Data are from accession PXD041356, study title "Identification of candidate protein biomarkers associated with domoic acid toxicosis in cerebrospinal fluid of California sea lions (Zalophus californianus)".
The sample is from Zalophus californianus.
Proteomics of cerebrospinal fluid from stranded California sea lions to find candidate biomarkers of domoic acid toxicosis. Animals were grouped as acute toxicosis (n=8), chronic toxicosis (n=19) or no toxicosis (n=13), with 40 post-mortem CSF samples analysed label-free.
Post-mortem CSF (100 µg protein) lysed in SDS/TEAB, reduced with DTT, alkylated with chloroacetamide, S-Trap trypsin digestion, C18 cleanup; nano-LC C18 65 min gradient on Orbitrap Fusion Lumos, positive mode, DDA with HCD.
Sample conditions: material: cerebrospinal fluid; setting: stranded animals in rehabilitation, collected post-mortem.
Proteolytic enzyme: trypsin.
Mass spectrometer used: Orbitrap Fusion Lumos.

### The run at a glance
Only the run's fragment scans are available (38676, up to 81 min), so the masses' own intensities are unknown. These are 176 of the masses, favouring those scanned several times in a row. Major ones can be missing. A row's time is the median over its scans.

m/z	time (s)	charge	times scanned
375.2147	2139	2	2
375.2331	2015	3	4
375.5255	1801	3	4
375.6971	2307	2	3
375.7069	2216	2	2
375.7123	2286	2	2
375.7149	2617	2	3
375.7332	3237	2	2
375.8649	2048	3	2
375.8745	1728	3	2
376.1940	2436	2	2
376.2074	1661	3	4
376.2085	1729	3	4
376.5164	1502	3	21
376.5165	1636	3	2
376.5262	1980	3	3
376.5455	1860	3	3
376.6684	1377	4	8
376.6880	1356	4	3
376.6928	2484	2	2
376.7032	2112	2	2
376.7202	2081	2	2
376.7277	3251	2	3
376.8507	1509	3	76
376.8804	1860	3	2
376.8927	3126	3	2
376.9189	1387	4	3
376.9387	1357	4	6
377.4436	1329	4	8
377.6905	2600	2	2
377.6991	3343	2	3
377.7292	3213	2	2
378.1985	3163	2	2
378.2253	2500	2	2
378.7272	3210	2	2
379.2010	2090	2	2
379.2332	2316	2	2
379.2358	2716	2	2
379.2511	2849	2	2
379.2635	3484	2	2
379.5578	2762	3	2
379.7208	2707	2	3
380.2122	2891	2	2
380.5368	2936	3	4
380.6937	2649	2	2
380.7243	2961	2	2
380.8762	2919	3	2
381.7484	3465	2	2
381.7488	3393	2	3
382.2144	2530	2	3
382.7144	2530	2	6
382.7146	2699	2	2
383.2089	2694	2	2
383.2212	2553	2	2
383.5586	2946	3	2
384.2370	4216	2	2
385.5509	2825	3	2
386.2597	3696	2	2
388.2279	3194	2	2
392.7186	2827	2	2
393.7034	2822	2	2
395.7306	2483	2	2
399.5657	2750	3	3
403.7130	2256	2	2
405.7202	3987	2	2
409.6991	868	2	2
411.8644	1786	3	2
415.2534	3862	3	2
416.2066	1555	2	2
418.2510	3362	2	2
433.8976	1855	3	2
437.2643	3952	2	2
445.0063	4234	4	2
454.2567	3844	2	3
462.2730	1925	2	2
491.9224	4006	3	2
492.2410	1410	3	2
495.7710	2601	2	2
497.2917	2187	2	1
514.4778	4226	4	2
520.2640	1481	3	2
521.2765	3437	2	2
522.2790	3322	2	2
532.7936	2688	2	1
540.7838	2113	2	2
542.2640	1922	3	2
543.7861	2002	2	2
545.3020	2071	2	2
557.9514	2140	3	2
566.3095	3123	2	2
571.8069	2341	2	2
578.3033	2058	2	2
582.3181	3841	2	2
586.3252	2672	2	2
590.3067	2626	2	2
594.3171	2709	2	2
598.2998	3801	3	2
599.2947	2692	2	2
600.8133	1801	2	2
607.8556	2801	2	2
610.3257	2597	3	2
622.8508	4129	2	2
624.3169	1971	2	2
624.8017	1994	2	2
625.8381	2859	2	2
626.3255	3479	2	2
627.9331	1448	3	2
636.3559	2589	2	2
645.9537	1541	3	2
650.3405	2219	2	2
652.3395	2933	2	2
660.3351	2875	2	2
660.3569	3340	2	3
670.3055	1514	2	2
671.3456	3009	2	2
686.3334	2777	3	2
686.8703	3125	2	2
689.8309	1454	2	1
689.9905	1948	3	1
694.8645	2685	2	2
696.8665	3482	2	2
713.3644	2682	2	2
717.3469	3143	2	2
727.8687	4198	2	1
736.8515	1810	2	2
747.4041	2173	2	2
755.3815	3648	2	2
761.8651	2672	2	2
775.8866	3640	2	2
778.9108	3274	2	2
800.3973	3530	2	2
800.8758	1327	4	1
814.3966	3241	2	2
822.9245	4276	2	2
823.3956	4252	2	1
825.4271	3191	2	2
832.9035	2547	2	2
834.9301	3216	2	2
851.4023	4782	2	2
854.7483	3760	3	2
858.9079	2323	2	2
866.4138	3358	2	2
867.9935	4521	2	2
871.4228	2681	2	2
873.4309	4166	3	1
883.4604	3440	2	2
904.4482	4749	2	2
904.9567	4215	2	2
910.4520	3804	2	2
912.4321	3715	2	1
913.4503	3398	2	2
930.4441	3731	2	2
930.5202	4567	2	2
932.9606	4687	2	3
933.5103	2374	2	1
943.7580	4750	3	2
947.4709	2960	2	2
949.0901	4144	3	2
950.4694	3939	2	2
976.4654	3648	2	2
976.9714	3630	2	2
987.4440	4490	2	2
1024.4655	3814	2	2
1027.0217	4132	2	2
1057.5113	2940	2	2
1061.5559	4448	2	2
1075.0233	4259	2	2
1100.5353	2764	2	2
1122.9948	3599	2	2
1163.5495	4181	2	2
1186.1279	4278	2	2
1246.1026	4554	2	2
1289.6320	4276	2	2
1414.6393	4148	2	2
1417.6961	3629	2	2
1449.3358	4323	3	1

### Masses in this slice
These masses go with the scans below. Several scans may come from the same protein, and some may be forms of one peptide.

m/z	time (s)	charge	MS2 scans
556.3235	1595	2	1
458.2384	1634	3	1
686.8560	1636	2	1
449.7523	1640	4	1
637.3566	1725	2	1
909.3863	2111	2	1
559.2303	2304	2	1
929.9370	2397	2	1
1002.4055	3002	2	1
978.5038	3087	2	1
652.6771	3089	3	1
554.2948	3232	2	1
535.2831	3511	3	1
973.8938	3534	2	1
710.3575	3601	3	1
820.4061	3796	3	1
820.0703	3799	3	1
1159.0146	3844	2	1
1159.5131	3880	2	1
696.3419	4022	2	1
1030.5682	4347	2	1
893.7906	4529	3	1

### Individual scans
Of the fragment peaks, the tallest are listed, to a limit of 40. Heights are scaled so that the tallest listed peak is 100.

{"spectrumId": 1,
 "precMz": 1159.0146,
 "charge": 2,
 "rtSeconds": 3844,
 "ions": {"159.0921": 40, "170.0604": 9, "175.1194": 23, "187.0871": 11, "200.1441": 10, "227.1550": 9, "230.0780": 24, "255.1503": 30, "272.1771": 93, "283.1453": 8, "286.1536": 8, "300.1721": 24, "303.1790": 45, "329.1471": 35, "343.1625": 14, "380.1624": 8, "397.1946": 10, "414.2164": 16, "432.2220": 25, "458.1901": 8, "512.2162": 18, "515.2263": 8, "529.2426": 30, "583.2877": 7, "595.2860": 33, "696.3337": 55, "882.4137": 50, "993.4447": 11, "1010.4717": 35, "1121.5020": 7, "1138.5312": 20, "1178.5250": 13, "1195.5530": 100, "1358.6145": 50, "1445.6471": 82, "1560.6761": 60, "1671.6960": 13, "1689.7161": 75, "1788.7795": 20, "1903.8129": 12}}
First choice: WINDVEDSYGQQWTYEQR (very high, 99%)
Source protein: Sodium/potassium-transporting ATPase subunit alpha (ATP1A1, A0A6P9FB36)
Peak assignments:
- imm W, 159.0921
- y1, 175.1194
- internal-ND, 230.0780
- a2, 272.1771
- y2-NH3, 286.1536
- b2, 300.1721
- y2, 303.1790
- internal-NDV, 329.1471
- internal-IND, 343.1625
- b3, 414.2164
- y3, 432.2220
- internal-NDVE, 458.1901
- b4-NH3, 512.2162
- b4, 529.2426
- y4, 595.2860
- y5, 696.3337
- y6, 882.4137
- y7-NH3, 993.4447
- y7, 1010.4717
- y8-NH3, 1121.5020
- y8, 1138.5312
- y9-NH3, 1178.5250
- y9, 1195.5530
- y10, 1358.6145
- y11, 1445.6471
- y12, 1560.6761
- y13-H2O, 1671.6960
- y13, 1689.7161
- y14, 1788.7795
- y15, 1903.8129

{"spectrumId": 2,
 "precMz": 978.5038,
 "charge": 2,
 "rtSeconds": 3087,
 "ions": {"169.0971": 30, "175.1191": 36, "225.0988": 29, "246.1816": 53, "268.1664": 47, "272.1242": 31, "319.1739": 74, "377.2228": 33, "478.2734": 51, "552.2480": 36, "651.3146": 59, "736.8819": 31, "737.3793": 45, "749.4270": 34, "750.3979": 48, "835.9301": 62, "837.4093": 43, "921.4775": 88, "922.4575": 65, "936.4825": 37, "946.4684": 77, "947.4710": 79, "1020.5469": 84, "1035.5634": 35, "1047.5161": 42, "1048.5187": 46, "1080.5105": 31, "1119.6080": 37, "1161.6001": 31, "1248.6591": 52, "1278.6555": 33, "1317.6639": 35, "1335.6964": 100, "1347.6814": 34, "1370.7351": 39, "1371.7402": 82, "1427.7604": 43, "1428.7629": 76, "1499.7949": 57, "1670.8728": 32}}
First choice: VSVPTHSEVVGDASLTMVK (high, 90%)
Source protein: Versican core protein (VCAN, A0A6J2E7F5)
Peak assignments:
- b2-H2O, 169.0971
- internal-HS, 225.0988
- y2, 246.1816
- b3-H2O, 268.1664
- internal-VGD, 272.1242
- y3, 377.2228
- y4, 478.2734
- internal-PTHSE, 552.2480
- internal-PTHSEV, 651.3146
- y14++, 736.8819
- y14++ iso1, 737.3793
- y7, 749.4270
- y16++, 835.9301
- b8, 837.4093
- y9, 921.4775
- b9, 936.4825
- y10, 1020.5469
- b10, 1035.5634
- y11, 1119.6080
- y12, 1248.6591
- b13, 1278.6555
- y13-H2O, 1317.6639
- y13, 1335.6964
- b14-H2O, 1347.6814
- y16, 1670.8728

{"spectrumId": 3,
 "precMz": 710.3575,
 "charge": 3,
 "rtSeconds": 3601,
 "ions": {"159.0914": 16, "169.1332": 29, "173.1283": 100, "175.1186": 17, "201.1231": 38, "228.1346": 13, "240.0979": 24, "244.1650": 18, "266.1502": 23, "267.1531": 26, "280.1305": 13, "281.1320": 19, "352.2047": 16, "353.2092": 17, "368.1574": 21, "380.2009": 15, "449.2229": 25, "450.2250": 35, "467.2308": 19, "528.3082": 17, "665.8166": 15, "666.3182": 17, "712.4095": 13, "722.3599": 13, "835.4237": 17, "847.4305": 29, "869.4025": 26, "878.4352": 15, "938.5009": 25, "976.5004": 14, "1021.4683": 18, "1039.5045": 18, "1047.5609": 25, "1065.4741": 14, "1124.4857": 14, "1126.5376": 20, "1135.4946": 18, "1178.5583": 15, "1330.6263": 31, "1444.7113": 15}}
First choice: SIEQQVIGFSGLSDDKNYK as its M+1 isotope (moderate, 80%)
Source protein: BAG family molecular chaperone regulator 5 (BAG5, A0A6J2B189), if the peptide is right
Peak assignments:
- a2, 173.1283
- b2, 201.1231
- y12++, 665.8166
- y12++ iso1, 666.3182
- y13++, 722.3599
- y7, 869.4025
- y9, 1039.5045
- y10, 1126.5376
- y12, 1330.6263

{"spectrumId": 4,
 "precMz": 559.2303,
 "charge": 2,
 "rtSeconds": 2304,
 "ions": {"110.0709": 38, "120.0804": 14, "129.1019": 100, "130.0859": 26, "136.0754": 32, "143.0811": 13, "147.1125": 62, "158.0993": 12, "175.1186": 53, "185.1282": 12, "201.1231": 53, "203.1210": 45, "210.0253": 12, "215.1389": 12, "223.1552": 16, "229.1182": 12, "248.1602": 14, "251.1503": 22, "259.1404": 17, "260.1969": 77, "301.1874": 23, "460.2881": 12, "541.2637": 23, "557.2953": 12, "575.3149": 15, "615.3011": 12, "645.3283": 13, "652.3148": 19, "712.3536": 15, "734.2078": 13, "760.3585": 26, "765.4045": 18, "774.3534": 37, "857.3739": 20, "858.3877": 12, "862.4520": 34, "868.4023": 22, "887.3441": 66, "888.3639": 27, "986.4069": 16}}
First choice: VGC[+57.0215]YGDMMGK (low, 60%)
Source protein: Versican core protein (VCAN, A0A6J2E7F5), if the peptide is right
Peak assignments:
- a2, 129.1019
- y1-NH3, 130.0859
- imm Y, 136.0754
- y1, 147.1125

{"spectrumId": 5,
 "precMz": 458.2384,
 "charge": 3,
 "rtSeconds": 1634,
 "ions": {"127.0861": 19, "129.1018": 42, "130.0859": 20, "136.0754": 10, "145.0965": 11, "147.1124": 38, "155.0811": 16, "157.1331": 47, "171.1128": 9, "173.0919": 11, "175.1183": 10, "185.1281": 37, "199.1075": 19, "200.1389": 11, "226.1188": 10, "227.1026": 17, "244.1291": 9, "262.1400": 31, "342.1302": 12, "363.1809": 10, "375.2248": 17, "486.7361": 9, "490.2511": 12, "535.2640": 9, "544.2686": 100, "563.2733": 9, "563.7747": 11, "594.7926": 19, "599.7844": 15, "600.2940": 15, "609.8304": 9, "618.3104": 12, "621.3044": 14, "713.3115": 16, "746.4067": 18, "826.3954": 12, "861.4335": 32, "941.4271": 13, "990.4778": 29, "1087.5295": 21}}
First choice: LATPEDKQDIDK (very high, 99%)
Source protein: Septin (SEPTIN5, A0A6J2BQC2)
Peak assignments:
- y1-H2O, 129.1018
- y1-NH3, 130.0859
- internal-AT-CO, 145.0965
- y1, 147.1124
- internal-AT-H2O, 155.0811
- a2, 157.1331
- internal-TP-CO, 171.1128
- internal-AT, 173.0919
- b2, 185.1281
- internal-TP, 199.1075
- internal-PE, 227.1026
- y2-H2O, 244.1291
- y2, 262.1400
- internal-PED, 342.1302
- y9+++, 363.1809
- y3, 375.2248
- y8-H2O++, 486.7361
- y4, 490.2511
- y9-H2O++, 535.2640
- y9++, 544.2686
- y10++, 594.7926
- y5-H2O, 600.2940
- y5, 618.3104
- y11-H2O++, 621.3044
- internal-PEDKQD, 713.3115
- y6, 746.4067
- y7, 861.4335
- y8, 990.4778
- y9, 1087.5295

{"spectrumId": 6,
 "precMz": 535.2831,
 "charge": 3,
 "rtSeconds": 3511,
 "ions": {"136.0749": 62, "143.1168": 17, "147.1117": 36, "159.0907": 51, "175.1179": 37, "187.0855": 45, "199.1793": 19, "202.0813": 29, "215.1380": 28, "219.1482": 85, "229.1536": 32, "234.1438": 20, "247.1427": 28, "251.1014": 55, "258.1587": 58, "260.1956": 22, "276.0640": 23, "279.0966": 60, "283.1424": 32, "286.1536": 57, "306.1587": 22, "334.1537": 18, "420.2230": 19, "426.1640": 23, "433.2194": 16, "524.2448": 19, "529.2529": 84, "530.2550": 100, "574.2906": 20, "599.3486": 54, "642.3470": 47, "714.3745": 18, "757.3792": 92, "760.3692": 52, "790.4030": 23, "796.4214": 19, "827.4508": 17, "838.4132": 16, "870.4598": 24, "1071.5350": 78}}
First choice: unknown

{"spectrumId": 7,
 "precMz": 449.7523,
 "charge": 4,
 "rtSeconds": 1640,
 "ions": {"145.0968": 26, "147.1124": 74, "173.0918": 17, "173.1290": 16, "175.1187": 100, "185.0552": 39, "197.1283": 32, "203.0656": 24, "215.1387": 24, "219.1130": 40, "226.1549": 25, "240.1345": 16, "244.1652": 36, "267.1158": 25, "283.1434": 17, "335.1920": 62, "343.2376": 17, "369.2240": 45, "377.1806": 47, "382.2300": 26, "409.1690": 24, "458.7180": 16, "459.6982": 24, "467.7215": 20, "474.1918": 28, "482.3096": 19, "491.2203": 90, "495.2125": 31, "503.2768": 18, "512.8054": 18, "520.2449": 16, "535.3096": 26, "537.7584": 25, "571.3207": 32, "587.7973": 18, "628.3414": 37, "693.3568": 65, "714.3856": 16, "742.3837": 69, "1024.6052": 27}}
First choice: DDSTKPKPEEVVKPVK (low, 60%); alternatively TLEKEAKGAEPDIAVPK (very low, 10%)
Source protein: BRO1 domain-containing protein BROX (BROX, A0A6J2EBR3), if the peptide is right
Peak assignments for the leading candidate:
- y1, 147.1124
- a2, 203.0656
- y3, 343.2376
- b9-NH3++, 491.2203
- y9++, 512.8054
- y9, 1024.6052

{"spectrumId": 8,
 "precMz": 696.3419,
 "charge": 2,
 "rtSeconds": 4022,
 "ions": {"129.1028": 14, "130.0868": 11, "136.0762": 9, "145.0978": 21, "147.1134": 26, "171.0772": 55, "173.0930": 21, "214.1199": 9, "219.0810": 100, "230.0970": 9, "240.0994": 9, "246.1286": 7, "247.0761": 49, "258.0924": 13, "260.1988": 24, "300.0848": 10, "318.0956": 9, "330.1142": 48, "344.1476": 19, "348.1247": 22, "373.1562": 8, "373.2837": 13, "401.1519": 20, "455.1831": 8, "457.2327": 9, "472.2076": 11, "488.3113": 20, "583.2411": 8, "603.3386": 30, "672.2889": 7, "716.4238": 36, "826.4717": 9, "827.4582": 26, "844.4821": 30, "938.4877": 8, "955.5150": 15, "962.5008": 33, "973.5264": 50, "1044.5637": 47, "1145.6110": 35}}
First choice: DMTAEQLDDILK (very high, 99%)
Source protein: Sodium/potassium-transporting ATPase subunit alpha (ATP1A1, A0A6P9FB36)
Peak assignments:
- y1-H2O, 129.1028
- y1-NH3, 130.0868
- internal-TA-CO, 145.0978
- y1, 147.1134
- internal-TA, 173.0930
- a2, 219.0810
- b2, 247.0761
- y2, 260.1988
- b3-H2O, 330.1142
- internal-LDD, 344.1476
- b3, 348.1247
- y3, 373.2837
- b4-H2O, 401.1519
- internal-LDDI, 457.2327
- internal-QLDD, 472.2076
- y4, 488.3113
- y5, 603.3386
- y6, 716.4238
- y7-H2O, 826.4717
- y7-NH3, 827.4582
- y7, 844.4821
- y8-H2O, 955.5150
- y8, 973.5264
- y9, 1044.5637
- y10, 1145.6110

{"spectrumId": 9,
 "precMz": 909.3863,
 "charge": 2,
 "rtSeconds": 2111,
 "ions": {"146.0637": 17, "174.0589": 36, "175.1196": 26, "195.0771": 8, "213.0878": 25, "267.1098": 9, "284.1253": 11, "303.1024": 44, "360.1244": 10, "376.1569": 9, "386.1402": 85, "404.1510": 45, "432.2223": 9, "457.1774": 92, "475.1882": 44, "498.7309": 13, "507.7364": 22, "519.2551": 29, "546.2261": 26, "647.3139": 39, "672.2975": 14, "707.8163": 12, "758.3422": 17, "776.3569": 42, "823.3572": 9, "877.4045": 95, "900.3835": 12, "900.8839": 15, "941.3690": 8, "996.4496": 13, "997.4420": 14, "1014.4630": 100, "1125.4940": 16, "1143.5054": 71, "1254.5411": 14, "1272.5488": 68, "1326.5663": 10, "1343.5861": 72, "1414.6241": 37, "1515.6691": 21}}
First choice: [-17.0265]-QQTM[+15.9949]VYHHMTEEER (low, 45%); alternatively RSTSSQPDC[+57.0215]TDSTSC[+57.0215]K as its M+1 isotope (very low, 10%)
Source protein: Protein ITPRID2 (ITPRID2, A0A6P9FJ65), if the peptide is right
Peak assignments for the leading candidate:
- y1, 175.1196
- prec-H2O++, 900.3835
- prec-NH3++, 900.8839

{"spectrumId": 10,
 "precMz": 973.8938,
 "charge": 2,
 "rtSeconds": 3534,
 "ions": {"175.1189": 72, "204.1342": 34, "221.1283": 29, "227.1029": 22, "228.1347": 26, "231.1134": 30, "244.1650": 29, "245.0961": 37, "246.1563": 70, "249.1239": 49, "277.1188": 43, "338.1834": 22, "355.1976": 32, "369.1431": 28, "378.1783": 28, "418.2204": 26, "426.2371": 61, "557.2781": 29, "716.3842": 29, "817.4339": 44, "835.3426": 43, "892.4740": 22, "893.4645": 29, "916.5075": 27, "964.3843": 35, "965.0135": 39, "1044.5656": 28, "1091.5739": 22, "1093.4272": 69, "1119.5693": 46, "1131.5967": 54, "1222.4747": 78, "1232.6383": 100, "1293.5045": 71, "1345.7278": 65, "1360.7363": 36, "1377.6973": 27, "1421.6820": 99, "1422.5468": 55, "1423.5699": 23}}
First choice: FTFEEAEEECENQDAR (very high, 99%)
Source protein: Versican core protein (VCAN, A0A6J2E7F5)
Peak assignments:
- y1, 175.1189
- a2, 221.1283
- b2-H2O, 231.1134
- y2, 246.1563
- b2, 249.1239
- b3-H2O, 378.1783
- y7, 835.3426
- y8, 964.3843
- y9, 1093.4272
- y10, 1222.4747
- y11, 1293.5045
- y12, 1422.5468

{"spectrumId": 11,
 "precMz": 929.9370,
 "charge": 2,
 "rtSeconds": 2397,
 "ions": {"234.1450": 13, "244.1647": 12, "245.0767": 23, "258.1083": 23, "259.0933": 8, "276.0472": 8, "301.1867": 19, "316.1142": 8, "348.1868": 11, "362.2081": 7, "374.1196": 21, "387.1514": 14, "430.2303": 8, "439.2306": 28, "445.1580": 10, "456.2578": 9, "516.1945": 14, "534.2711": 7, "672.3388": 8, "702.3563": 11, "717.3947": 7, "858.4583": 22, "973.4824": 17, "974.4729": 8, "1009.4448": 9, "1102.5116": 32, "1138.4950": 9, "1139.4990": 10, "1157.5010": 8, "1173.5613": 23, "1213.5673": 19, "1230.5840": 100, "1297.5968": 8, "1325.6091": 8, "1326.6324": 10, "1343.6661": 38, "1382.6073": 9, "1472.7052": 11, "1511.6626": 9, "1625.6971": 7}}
First choice: AADEELGAEDRPAWNSK (very high, 99%)
Source protein: Transporter (SLC6A17, A0A6J2BZ98)
Peak assignments:
- y2, 234.1450
- internal-DE, 245.0767
- b3, 258.1083
- internal-EE, 259.0933
- internal-ADE, 316.1142
- y3, 348.1868
- internal-DEE, 374.1196
- b4, 387.1514
- internal-ADEE, 445.1580
- b5, 516.1945
- y4, 534.2711
- y12++, 672.3388
- y6, 702.3563
- y7, 858.4583
- y8, 973.4824
- y9, 1102.5116
- b11-H2O, 1139.4990
- b11, 1157.5010
- y10, 1173.5613
- y11-NH3, 1213.5673
- y11, 1230.5840
- a13, 1297.5968
- b13, 1325.6091
- y12-NH3, 1326.6324
- y12, 1343.6661
- y13, 1472.7052
- b14, 1511.6626
- b15, 1625.6971

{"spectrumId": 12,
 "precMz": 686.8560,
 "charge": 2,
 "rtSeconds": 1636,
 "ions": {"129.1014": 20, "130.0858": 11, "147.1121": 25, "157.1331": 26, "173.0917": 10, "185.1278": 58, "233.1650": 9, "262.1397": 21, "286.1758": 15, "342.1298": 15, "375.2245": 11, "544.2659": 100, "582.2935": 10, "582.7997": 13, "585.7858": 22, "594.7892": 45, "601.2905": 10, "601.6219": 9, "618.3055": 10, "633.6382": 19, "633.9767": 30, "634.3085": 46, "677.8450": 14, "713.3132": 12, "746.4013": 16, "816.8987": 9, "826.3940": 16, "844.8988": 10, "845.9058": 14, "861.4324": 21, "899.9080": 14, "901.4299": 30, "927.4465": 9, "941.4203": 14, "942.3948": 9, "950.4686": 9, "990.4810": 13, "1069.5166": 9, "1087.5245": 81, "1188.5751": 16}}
Same neutral mass as scan 5, in a different charge state and at about the same time. Recurring here: scan 5's y3, y5, y6, y7, y8, y9, y9++ and y10++.
First choice: LATPEDKQDIDK (very high, 99%)
Source protein: Septin (SEPTIN5, A0A6J2BQC2)
Peak assignments:
- y1-H2O, 129.1014
- y1-NH3, 130.0858
- y1, 147.1121
- a2, 157.1331
- internal-AT, 173.0917
- b2, 185.1278
- y2, 262.1397
- b3, 286.1758
- internal-PED, 342.1298
- y3, 375.2245
- y9++, 544.2659
- y10-H2O++, 585.7858
- y10++, 594.7892
- y5-NH3, 601.2905
- y5, 618.3055
- prec-H2O++, 677.8450
- internal-PEDKQD, 713.3132
- y6, 746.4013
- y7, 861.4324
- y8, 990.4810
- y9-H2O, 1069.5166
- y9, 1087.5245
- y10, 1188.5751

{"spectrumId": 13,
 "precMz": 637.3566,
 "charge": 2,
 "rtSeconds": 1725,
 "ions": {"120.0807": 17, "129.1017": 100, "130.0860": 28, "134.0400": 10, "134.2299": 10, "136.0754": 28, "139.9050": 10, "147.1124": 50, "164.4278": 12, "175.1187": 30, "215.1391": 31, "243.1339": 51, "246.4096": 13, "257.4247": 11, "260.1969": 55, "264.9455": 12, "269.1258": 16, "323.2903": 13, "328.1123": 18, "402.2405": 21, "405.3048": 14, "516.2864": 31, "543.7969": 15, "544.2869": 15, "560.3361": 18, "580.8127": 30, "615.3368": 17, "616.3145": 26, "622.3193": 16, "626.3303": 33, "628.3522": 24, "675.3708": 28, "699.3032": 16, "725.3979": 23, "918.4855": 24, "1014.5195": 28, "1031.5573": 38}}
First choice: IELDKN[+0.9840]GKDLK (very high, 98%)
Source protein: Versican core protein (VCAN, A0A6J2E7F5)
Peak assignments:
- y1-H2O, 129.1017
- y1-NH3, 130.0860
- y1, 147.1124
- a2, 215.1391
- b2, 243.1339
- y2, 260.1969
- y7++, 402.2405
- y9++, 516.2864
- y5, 560.3361
- y10++, 580.8127
- prec-H2O++, 628.3522
- y6, 675.3708
- y8, 918.4855
- b9, 1014.5195
- y9, 1031.5573

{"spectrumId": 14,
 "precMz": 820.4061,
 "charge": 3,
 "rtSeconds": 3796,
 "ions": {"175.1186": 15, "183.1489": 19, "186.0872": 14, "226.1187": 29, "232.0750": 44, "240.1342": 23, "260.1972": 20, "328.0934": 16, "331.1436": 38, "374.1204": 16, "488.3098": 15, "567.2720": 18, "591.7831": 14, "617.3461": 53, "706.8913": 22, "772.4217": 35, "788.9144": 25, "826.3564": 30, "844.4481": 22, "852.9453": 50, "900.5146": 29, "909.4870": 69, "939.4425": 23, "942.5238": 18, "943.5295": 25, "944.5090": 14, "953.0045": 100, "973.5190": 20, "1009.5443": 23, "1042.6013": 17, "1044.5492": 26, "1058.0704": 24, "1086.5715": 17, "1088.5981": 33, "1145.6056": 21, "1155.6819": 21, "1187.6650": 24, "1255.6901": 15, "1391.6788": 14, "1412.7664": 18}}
First choice: AC[+57.0215]VVHGSDLKDMTAEQLDDILK as its M+1 isotope (very high, 99%)
Source protein: Sodium/potassium-transporting ATPase subunit alpha (ATP1A1, A0A6P9FB36)
Peak assignments:
- b2, 232.0750
- y2, 260.1972
- b3, 331.1436
- y4, 488.3098
- b5, 567.2720
- b11++, 591.7831
- b8, 826.3564
- b9, 939.4425
- y8, 973.5190
- y9, 1044.5492
- y10, 1145.6056
- y12, 1391.6788

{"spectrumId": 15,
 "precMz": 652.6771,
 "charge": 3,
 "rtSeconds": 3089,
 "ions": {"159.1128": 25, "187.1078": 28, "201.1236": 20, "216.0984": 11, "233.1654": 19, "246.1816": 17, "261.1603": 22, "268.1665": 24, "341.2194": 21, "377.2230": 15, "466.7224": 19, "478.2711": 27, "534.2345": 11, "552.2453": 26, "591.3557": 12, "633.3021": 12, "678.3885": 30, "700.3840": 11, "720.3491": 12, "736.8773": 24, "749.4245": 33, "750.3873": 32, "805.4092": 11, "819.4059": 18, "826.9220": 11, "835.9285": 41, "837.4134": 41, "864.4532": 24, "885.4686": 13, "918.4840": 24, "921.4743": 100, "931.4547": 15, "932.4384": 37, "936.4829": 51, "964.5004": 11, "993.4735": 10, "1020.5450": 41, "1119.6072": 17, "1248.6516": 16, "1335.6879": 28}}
The same neutral mass as scan 2, at another charge and at about the same time. The peaks in common include that scan's y7, y9, y10, y11, y12, y13, y14++ and y16++.
First choice: VSVPTHSEVVGDASLTMVK (very high, 99%)
Source protein: Versican core protein (VCAN, A0A6J2E7F5)
Peak assignments:
- a2, 159.1128
- b2, 187.1078
- internal-SL, 201.1236
- y2, 246.1816
- b3-H2O, 268.1665
- y3, 377.2230
- y4, 478.2711
- internal-PTHSE, 552.2453
- y5, 591.3557
- y6, 678.3885
- y14++, 736.8773
- y7, 749.4245
- b8-H2O, 819.4059
- y16-H2O++, 826.9220
- y16++, 835.9285
- b8, 837.4134
- y8, 864.4532
- y17++, 885.4686
- y9, 921.4743
- b9, 936.4829
- y10, 1020.5450
- y11, 1119.6072
- y12, 1248.6516
- y13, 1335.6879

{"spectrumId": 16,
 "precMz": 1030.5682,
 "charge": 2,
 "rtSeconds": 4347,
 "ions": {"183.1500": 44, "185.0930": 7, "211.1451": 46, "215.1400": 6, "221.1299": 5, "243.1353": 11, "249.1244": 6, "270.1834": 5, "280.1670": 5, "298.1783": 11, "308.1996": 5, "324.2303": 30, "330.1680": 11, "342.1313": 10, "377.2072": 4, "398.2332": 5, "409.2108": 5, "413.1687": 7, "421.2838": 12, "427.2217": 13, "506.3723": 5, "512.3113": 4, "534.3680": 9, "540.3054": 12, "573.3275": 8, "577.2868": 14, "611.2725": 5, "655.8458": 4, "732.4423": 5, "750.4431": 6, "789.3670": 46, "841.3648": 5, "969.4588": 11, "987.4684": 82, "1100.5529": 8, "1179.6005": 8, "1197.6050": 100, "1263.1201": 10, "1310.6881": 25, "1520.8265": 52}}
First choice: IESPIPILPLPTPDAETEK (very high, 99%)
Source protein: Septin (SEPTIN5, A0A6J2BQC2)
Peak assignments:
- internal-PI-CO, 183.1500
- internal-SP, 185.0930
- internal-PI, 211.1451
- a2, 215.1400
- b2, 243.1353
- internal-SPI-H2O, 280.1670
- internal-SPI, 298.1783
- internal-PIP, 308.1996
- internal-IPI, 324.2303
- b3, 330.1680
- y3, 377.2072
- b4-H2O, 409.2108
- internal-PDAE, 413.1687
- internal-PIPI, 421.2838
- b4, 427.2217
- a5, 512.3113
- internal-PIPIL, 534.3680
- b5, 540.3054
- y5, 577.2868
- internal-PTPDAE, 611.2725
- y12++, 655.8458
- b7, 750.4431
- y7, 789.3670
- y9-H2O, 969.4588
- y9, 987.4684
- y10, 1100.5529
- y11-H2O, 1179.6005
- y11, 1197.6050
- y12, 1310.6881
- y14, 1520.8265

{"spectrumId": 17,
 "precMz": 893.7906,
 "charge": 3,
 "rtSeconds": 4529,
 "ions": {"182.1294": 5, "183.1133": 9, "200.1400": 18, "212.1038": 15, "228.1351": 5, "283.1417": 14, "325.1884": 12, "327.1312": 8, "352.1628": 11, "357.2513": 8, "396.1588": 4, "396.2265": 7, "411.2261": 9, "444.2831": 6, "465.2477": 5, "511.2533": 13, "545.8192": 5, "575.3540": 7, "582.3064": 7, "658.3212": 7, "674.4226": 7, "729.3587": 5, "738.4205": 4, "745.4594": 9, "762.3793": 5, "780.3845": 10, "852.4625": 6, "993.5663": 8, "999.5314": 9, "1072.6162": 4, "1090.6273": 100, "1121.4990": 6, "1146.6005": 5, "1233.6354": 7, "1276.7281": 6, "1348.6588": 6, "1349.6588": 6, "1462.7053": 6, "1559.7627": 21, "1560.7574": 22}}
First choice: GIHEYDFEIKNVPFKMVDVGGQR as its M+1 isotope (low, 45%)
Source protein: Guanine nucleotide-binding protein subunit alpha-13 (GNA13, A0A6J2FKY5), if the peptide is right
Peak assignments:
- y11, 1233.6354

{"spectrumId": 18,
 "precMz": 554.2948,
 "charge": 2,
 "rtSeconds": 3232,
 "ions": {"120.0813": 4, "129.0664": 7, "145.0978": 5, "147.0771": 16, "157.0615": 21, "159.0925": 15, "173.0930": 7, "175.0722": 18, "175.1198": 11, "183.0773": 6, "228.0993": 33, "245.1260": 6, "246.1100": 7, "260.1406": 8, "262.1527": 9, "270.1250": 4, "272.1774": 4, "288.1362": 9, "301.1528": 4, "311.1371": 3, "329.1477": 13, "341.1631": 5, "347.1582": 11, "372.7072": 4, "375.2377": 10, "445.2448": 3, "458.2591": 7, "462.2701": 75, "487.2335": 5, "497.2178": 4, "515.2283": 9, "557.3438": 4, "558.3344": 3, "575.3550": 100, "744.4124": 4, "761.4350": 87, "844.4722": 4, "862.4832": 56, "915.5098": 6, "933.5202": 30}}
First choice: SSATWLSLSR (very high, 99%)
Source protein: Sodium/potassium-transporting ATPase subunit alpha (ATP1A1, A0A6P9FB36)
Peak assignments:
- internal-AT-CO, 145.0978
- a2, 147.0771
- b2-H2O, 157.0615
- imm W, 159.0925
- internal-AT, 173.0930
- b2, 175.0722
- y1, 175.1198
- b3-H2O, 228.0993
- y2-NH3, 245.1260
- b3, 246.1100
- internal-TW-CO, 260.1406
- y2, 262.1527
- internal-TW-H2O, 270.1250
- internal-TW, 288.1362
- b4-H2O, 329.1477
- b4, 347.1582
- y6-NH3++, 372.7072
- y3, 375.2377
- y4-NH3, 445.2448
- y8-H2O++, 458.2591
- y4, 462.2701
- b5-H2O, 515.2283
- y5-H2O, 557.3438
- y5, 575.3550
- y6-NH3, 744.4124
- y6, 761.4350
- y7-H2O, 844.4722
- y7, 862.4832
- y8-H2O, 915.5098
- y8, 933.5202

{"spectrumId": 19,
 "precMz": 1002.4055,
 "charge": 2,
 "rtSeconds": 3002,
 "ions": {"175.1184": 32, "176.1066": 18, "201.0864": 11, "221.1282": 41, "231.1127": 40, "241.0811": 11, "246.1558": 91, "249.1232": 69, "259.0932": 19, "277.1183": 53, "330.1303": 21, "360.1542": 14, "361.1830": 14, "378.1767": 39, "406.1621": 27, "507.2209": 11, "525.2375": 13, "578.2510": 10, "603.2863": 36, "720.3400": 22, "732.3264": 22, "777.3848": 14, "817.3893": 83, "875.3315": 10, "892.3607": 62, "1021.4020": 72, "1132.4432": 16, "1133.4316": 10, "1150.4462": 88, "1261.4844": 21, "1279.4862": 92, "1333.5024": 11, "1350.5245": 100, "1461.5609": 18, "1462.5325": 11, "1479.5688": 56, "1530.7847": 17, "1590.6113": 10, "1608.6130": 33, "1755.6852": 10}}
Relative to scan 10, this peptide measures about 57.02 Da heavier. The peaks in common include scan 10's b2, y1 and y2. Shifted by that mass: that scan's y7 to 892.3607, y8 to 1021.4020, y9 to 1150.4462, y10 to 1279.4862, y11 to 1350.5245.
First choice: FTFEEAEEEC[+57.0215]ENQDAR (very high, 99%)
Source protein: Versican core protein (VCAN, A0A6J2E7F5)
Peak assignments:
- y1, 175.1184
- internal-EA, 201.0864
- a2, 221.1282
- b2-H2O, 231.1127
- internal-EE-H2O, 241.0811
- y2, 246.1558
- b2, 249.1232
- internal-EE, 259.0932
- internal-FE, 277.1183
- internal-EEA, 330.1303
- y3, 361.1830
- b3-H2O, 378.1767
- internal-FEE, 406.1621
- b4-H2O, 507.2209
- b4, 525.2375
- y5, 603.2863
- y6, 732.3264
- y7-NH3, 875.3315
- y7, 892.3607
- y8, 1021.4020
- y9-H2O, 1132.4432
- y9, 1150.4462
- y10-H2O, 1261.4844
- y10, 1279.4862
- y11-NH3, 1333.5024
- y11, 1350.5245
- y12-H2O, 1461.5609
- y12-NH3, 1462.5325
- y12, 1479.5688
- y13-H2O, 1590.6113
- y13, 1608.6130
- y14, 1755.6852

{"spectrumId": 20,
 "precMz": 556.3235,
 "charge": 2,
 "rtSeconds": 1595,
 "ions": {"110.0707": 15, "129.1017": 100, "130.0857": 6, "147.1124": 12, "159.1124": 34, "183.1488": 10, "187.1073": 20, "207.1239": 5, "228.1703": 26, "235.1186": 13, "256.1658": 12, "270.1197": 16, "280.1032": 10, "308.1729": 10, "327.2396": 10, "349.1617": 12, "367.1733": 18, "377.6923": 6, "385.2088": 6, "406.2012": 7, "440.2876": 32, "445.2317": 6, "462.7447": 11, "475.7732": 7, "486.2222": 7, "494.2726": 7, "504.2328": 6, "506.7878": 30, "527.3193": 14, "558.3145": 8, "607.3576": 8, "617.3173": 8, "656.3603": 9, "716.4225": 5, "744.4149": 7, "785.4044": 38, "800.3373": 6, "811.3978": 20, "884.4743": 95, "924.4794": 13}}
First choice: VKVEESPPVK (very high, 99%)
Source protein: Versican core protein (VCAN, A0A6J2E7F5)
Peak assignments:
- y1-H2O, 129.1017
- y1-NH3, 130.0857
- y1, 147.1124
- b2, 228.1703
- b3, 327.2396
- b7++, 385.2088
- y4, 440.2876
- y9++, 506.7878
- y5, 527.3193
- y6, 656.3603
- y7, 785.4044
- y8, 884.4743
Apparently also in the isolation window: SVIGHLHPHGG (2+), giving b2 187.1073, y3 270.1197, y4 367.1733, b5 494.2726, y5 504.2328, b6 607.3576, y6 617.3173, b7 744.4149, y8 811.3978, y9 924.4794

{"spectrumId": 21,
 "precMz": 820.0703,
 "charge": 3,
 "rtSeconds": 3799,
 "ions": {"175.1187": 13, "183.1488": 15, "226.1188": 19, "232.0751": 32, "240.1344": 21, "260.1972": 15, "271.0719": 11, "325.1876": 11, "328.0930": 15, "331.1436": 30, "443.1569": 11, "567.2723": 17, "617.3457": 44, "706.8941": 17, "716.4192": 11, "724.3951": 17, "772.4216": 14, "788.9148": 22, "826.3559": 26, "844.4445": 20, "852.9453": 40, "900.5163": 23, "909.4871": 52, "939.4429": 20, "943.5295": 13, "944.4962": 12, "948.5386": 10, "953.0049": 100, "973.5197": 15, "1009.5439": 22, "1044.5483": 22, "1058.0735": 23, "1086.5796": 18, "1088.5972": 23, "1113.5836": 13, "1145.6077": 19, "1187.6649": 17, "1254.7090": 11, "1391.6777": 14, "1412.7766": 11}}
Against scan 8, this peptide measures about 1066.52 Da heavier. The peaks in common include that scan's y2, y6, y8 and y10.
First choice: AC[+57.0215]VVHGSDLKDMTAEQLDDILK (very high, 99%)
Source protein: Sodium/potassium-transporting ATPase subunit alpha (ATP1A1, A0A6P9FB36)
Peak assignments:
- b2, 232.0751
- y2, 260.1972
- b3, 331.1436
- b5, 567.2723
- y6, 716.4192
- b8, 826.3559
- b9, 939.4429
- y8, 973.5197
- y10, 1145.6077
- y12, 1391.6777

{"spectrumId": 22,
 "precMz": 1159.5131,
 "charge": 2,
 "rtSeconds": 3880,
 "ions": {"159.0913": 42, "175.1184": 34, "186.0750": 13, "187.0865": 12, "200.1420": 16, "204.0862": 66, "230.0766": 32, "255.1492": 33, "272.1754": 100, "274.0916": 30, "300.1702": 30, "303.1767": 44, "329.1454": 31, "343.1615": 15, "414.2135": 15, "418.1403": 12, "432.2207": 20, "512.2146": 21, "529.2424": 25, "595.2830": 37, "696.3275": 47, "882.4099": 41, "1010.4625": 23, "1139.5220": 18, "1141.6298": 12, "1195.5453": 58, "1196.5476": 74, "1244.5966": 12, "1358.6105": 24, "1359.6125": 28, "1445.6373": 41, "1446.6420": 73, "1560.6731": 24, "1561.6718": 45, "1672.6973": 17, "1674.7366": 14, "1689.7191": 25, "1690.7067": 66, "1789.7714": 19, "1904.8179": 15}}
Relative to scan 1, the neutral mass is about 1.00 Da heavier. Shared peaks include scan 1's b4, y1, y2, y3, y4, y5, y6 and y7. Shifted by that mass: scan 1's y8 to 1139.5220, y9 to 1196.5476, y10 to 1359.6125, y11 to 1446.6420, y12 to 1561.6718.
First choice: WINDVEDSYGQ[+0.9840]QWTYEQR (moderate, 70%); alternatively WINDVEDSYGQQWTYEQR as its M+1 isotope (very low, 20%); alternatively WINDVEDSYGQQ[+0.9840]WTYEQR (very low, 5%)
Source protein: Sodium/potassium-transporting ATPase subunit alpha (ATP1A1, A0A6P9FB36)
Peak assignments for the leading candidate:
- imm W, 159.0913
- y1, 175.1184
- internal-ND, 230.0766
- a2, 272.1754
- b2, 300.1702
- y2, 303.1767
- internal-NDV, 329.1454
- internal-IND, 343.1615
- b3, 414.2135
- y3, 432.2207
- b4-NH3, 512.2146
- b4, 529.2424
- y4, 595.2830
- y5, 696.3275
- y6, 882.4099
- y7, 1010.4625
- y8, 1139.5220
- y9, 1196.5476
- y10, 1359.6125
- y11, 1446.6420
- y12, 1561.6718
- y13-H2O, 1672.6973
- y13, 1690.7067
- y14, 1789.7714
- y15, 1904.8179

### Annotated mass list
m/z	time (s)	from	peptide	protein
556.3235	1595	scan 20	VKVEESPPVK	VCAN
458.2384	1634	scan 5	LATPEDKQDIDK	SEPTIN5
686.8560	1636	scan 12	LATPEDKQDIDK	SEPTIN5
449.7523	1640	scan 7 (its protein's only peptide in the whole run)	DDSTKPKPEEVVKPVK (uncertain)	BROX, if the peptide is right (rests on one peptide)
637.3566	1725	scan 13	IELDKN[+0.9840]GKDLK	VCAN
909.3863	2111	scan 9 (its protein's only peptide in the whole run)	[-17.0265]-QQTM[+15.9949]VYHHMTEEER (only a guess)	ITPRID2, if the peptide is right (rests on one peptide)
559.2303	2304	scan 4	VGC[+57.0215]YGDMMGK (uncertain)	VCAN, if the peptide is right
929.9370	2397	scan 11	AADEELGAEDRPAWNSK	SLC6A17
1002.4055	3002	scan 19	FTFEEAEEEC[+57.0215]ENQDAR	VCAN
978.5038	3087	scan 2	VSVPTHSEVVGDASLTMVK	VCAN
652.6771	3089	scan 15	VSVPTHSEVVGDASLTMVK	VCAN
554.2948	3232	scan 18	SSATWLSLSR	ATP1A1
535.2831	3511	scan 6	no label	-
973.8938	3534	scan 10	FTFEEAEEECENQDAR	VCAN
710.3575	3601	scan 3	SIEQQVIGFSGLSDDKNYK as its M+1 isotope (uncertain)	BAG5, if the peptide is right
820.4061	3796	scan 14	AC[+57.0215]VVHGSDLKDMTAEQLDDILK as its M+1 isotope	ATP1A1
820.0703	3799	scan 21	AC[+57.0215]VVHGSDLKDMTAEQLDDILK	ATP1A1
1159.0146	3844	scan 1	WINDVEDSYGQQWTYEQR	ATP1A1
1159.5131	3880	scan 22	WINDVEDSYGQ[+0.9840]QWTYEQR (modification uncertain)	ATP1A1
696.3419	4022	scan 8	DMTAEQLDDILK	ATP1A1
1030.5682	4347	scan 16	IESPIPILPLPTPDAETEK	SEPTIN5
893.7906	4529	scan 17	GIHEYDFEIKNVPFKMVDVGGQR as its M+1 isotope (only a guess)	GNA13, if the peptide is right

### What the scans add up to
- Scans 1, 8, 14, 18, 21 and 22: 4 peptides of Sodium/potassium-transporting ATPase subunit alpha (ATP1A1, A0A6P9FB36). These scans cover residues 412-421, 660-681 and 892-909 of its 1021 residues.
- Scans 2, 10, 13, 15, 19 and 20: 4 peptides of Versican core protein (VCAN, A0A6J2E7F5). These scans cover residues 24-33, 69-79, 101-119 and 261-276 of its 3401 residues. Scan 4 may belong here too.
- Scans 5, 12 and 16: 2 peptides of Septin (SEPTIN5, A0A6J2BQC2). These scans cover residues 11-22 and 325-343 of its 369 residues.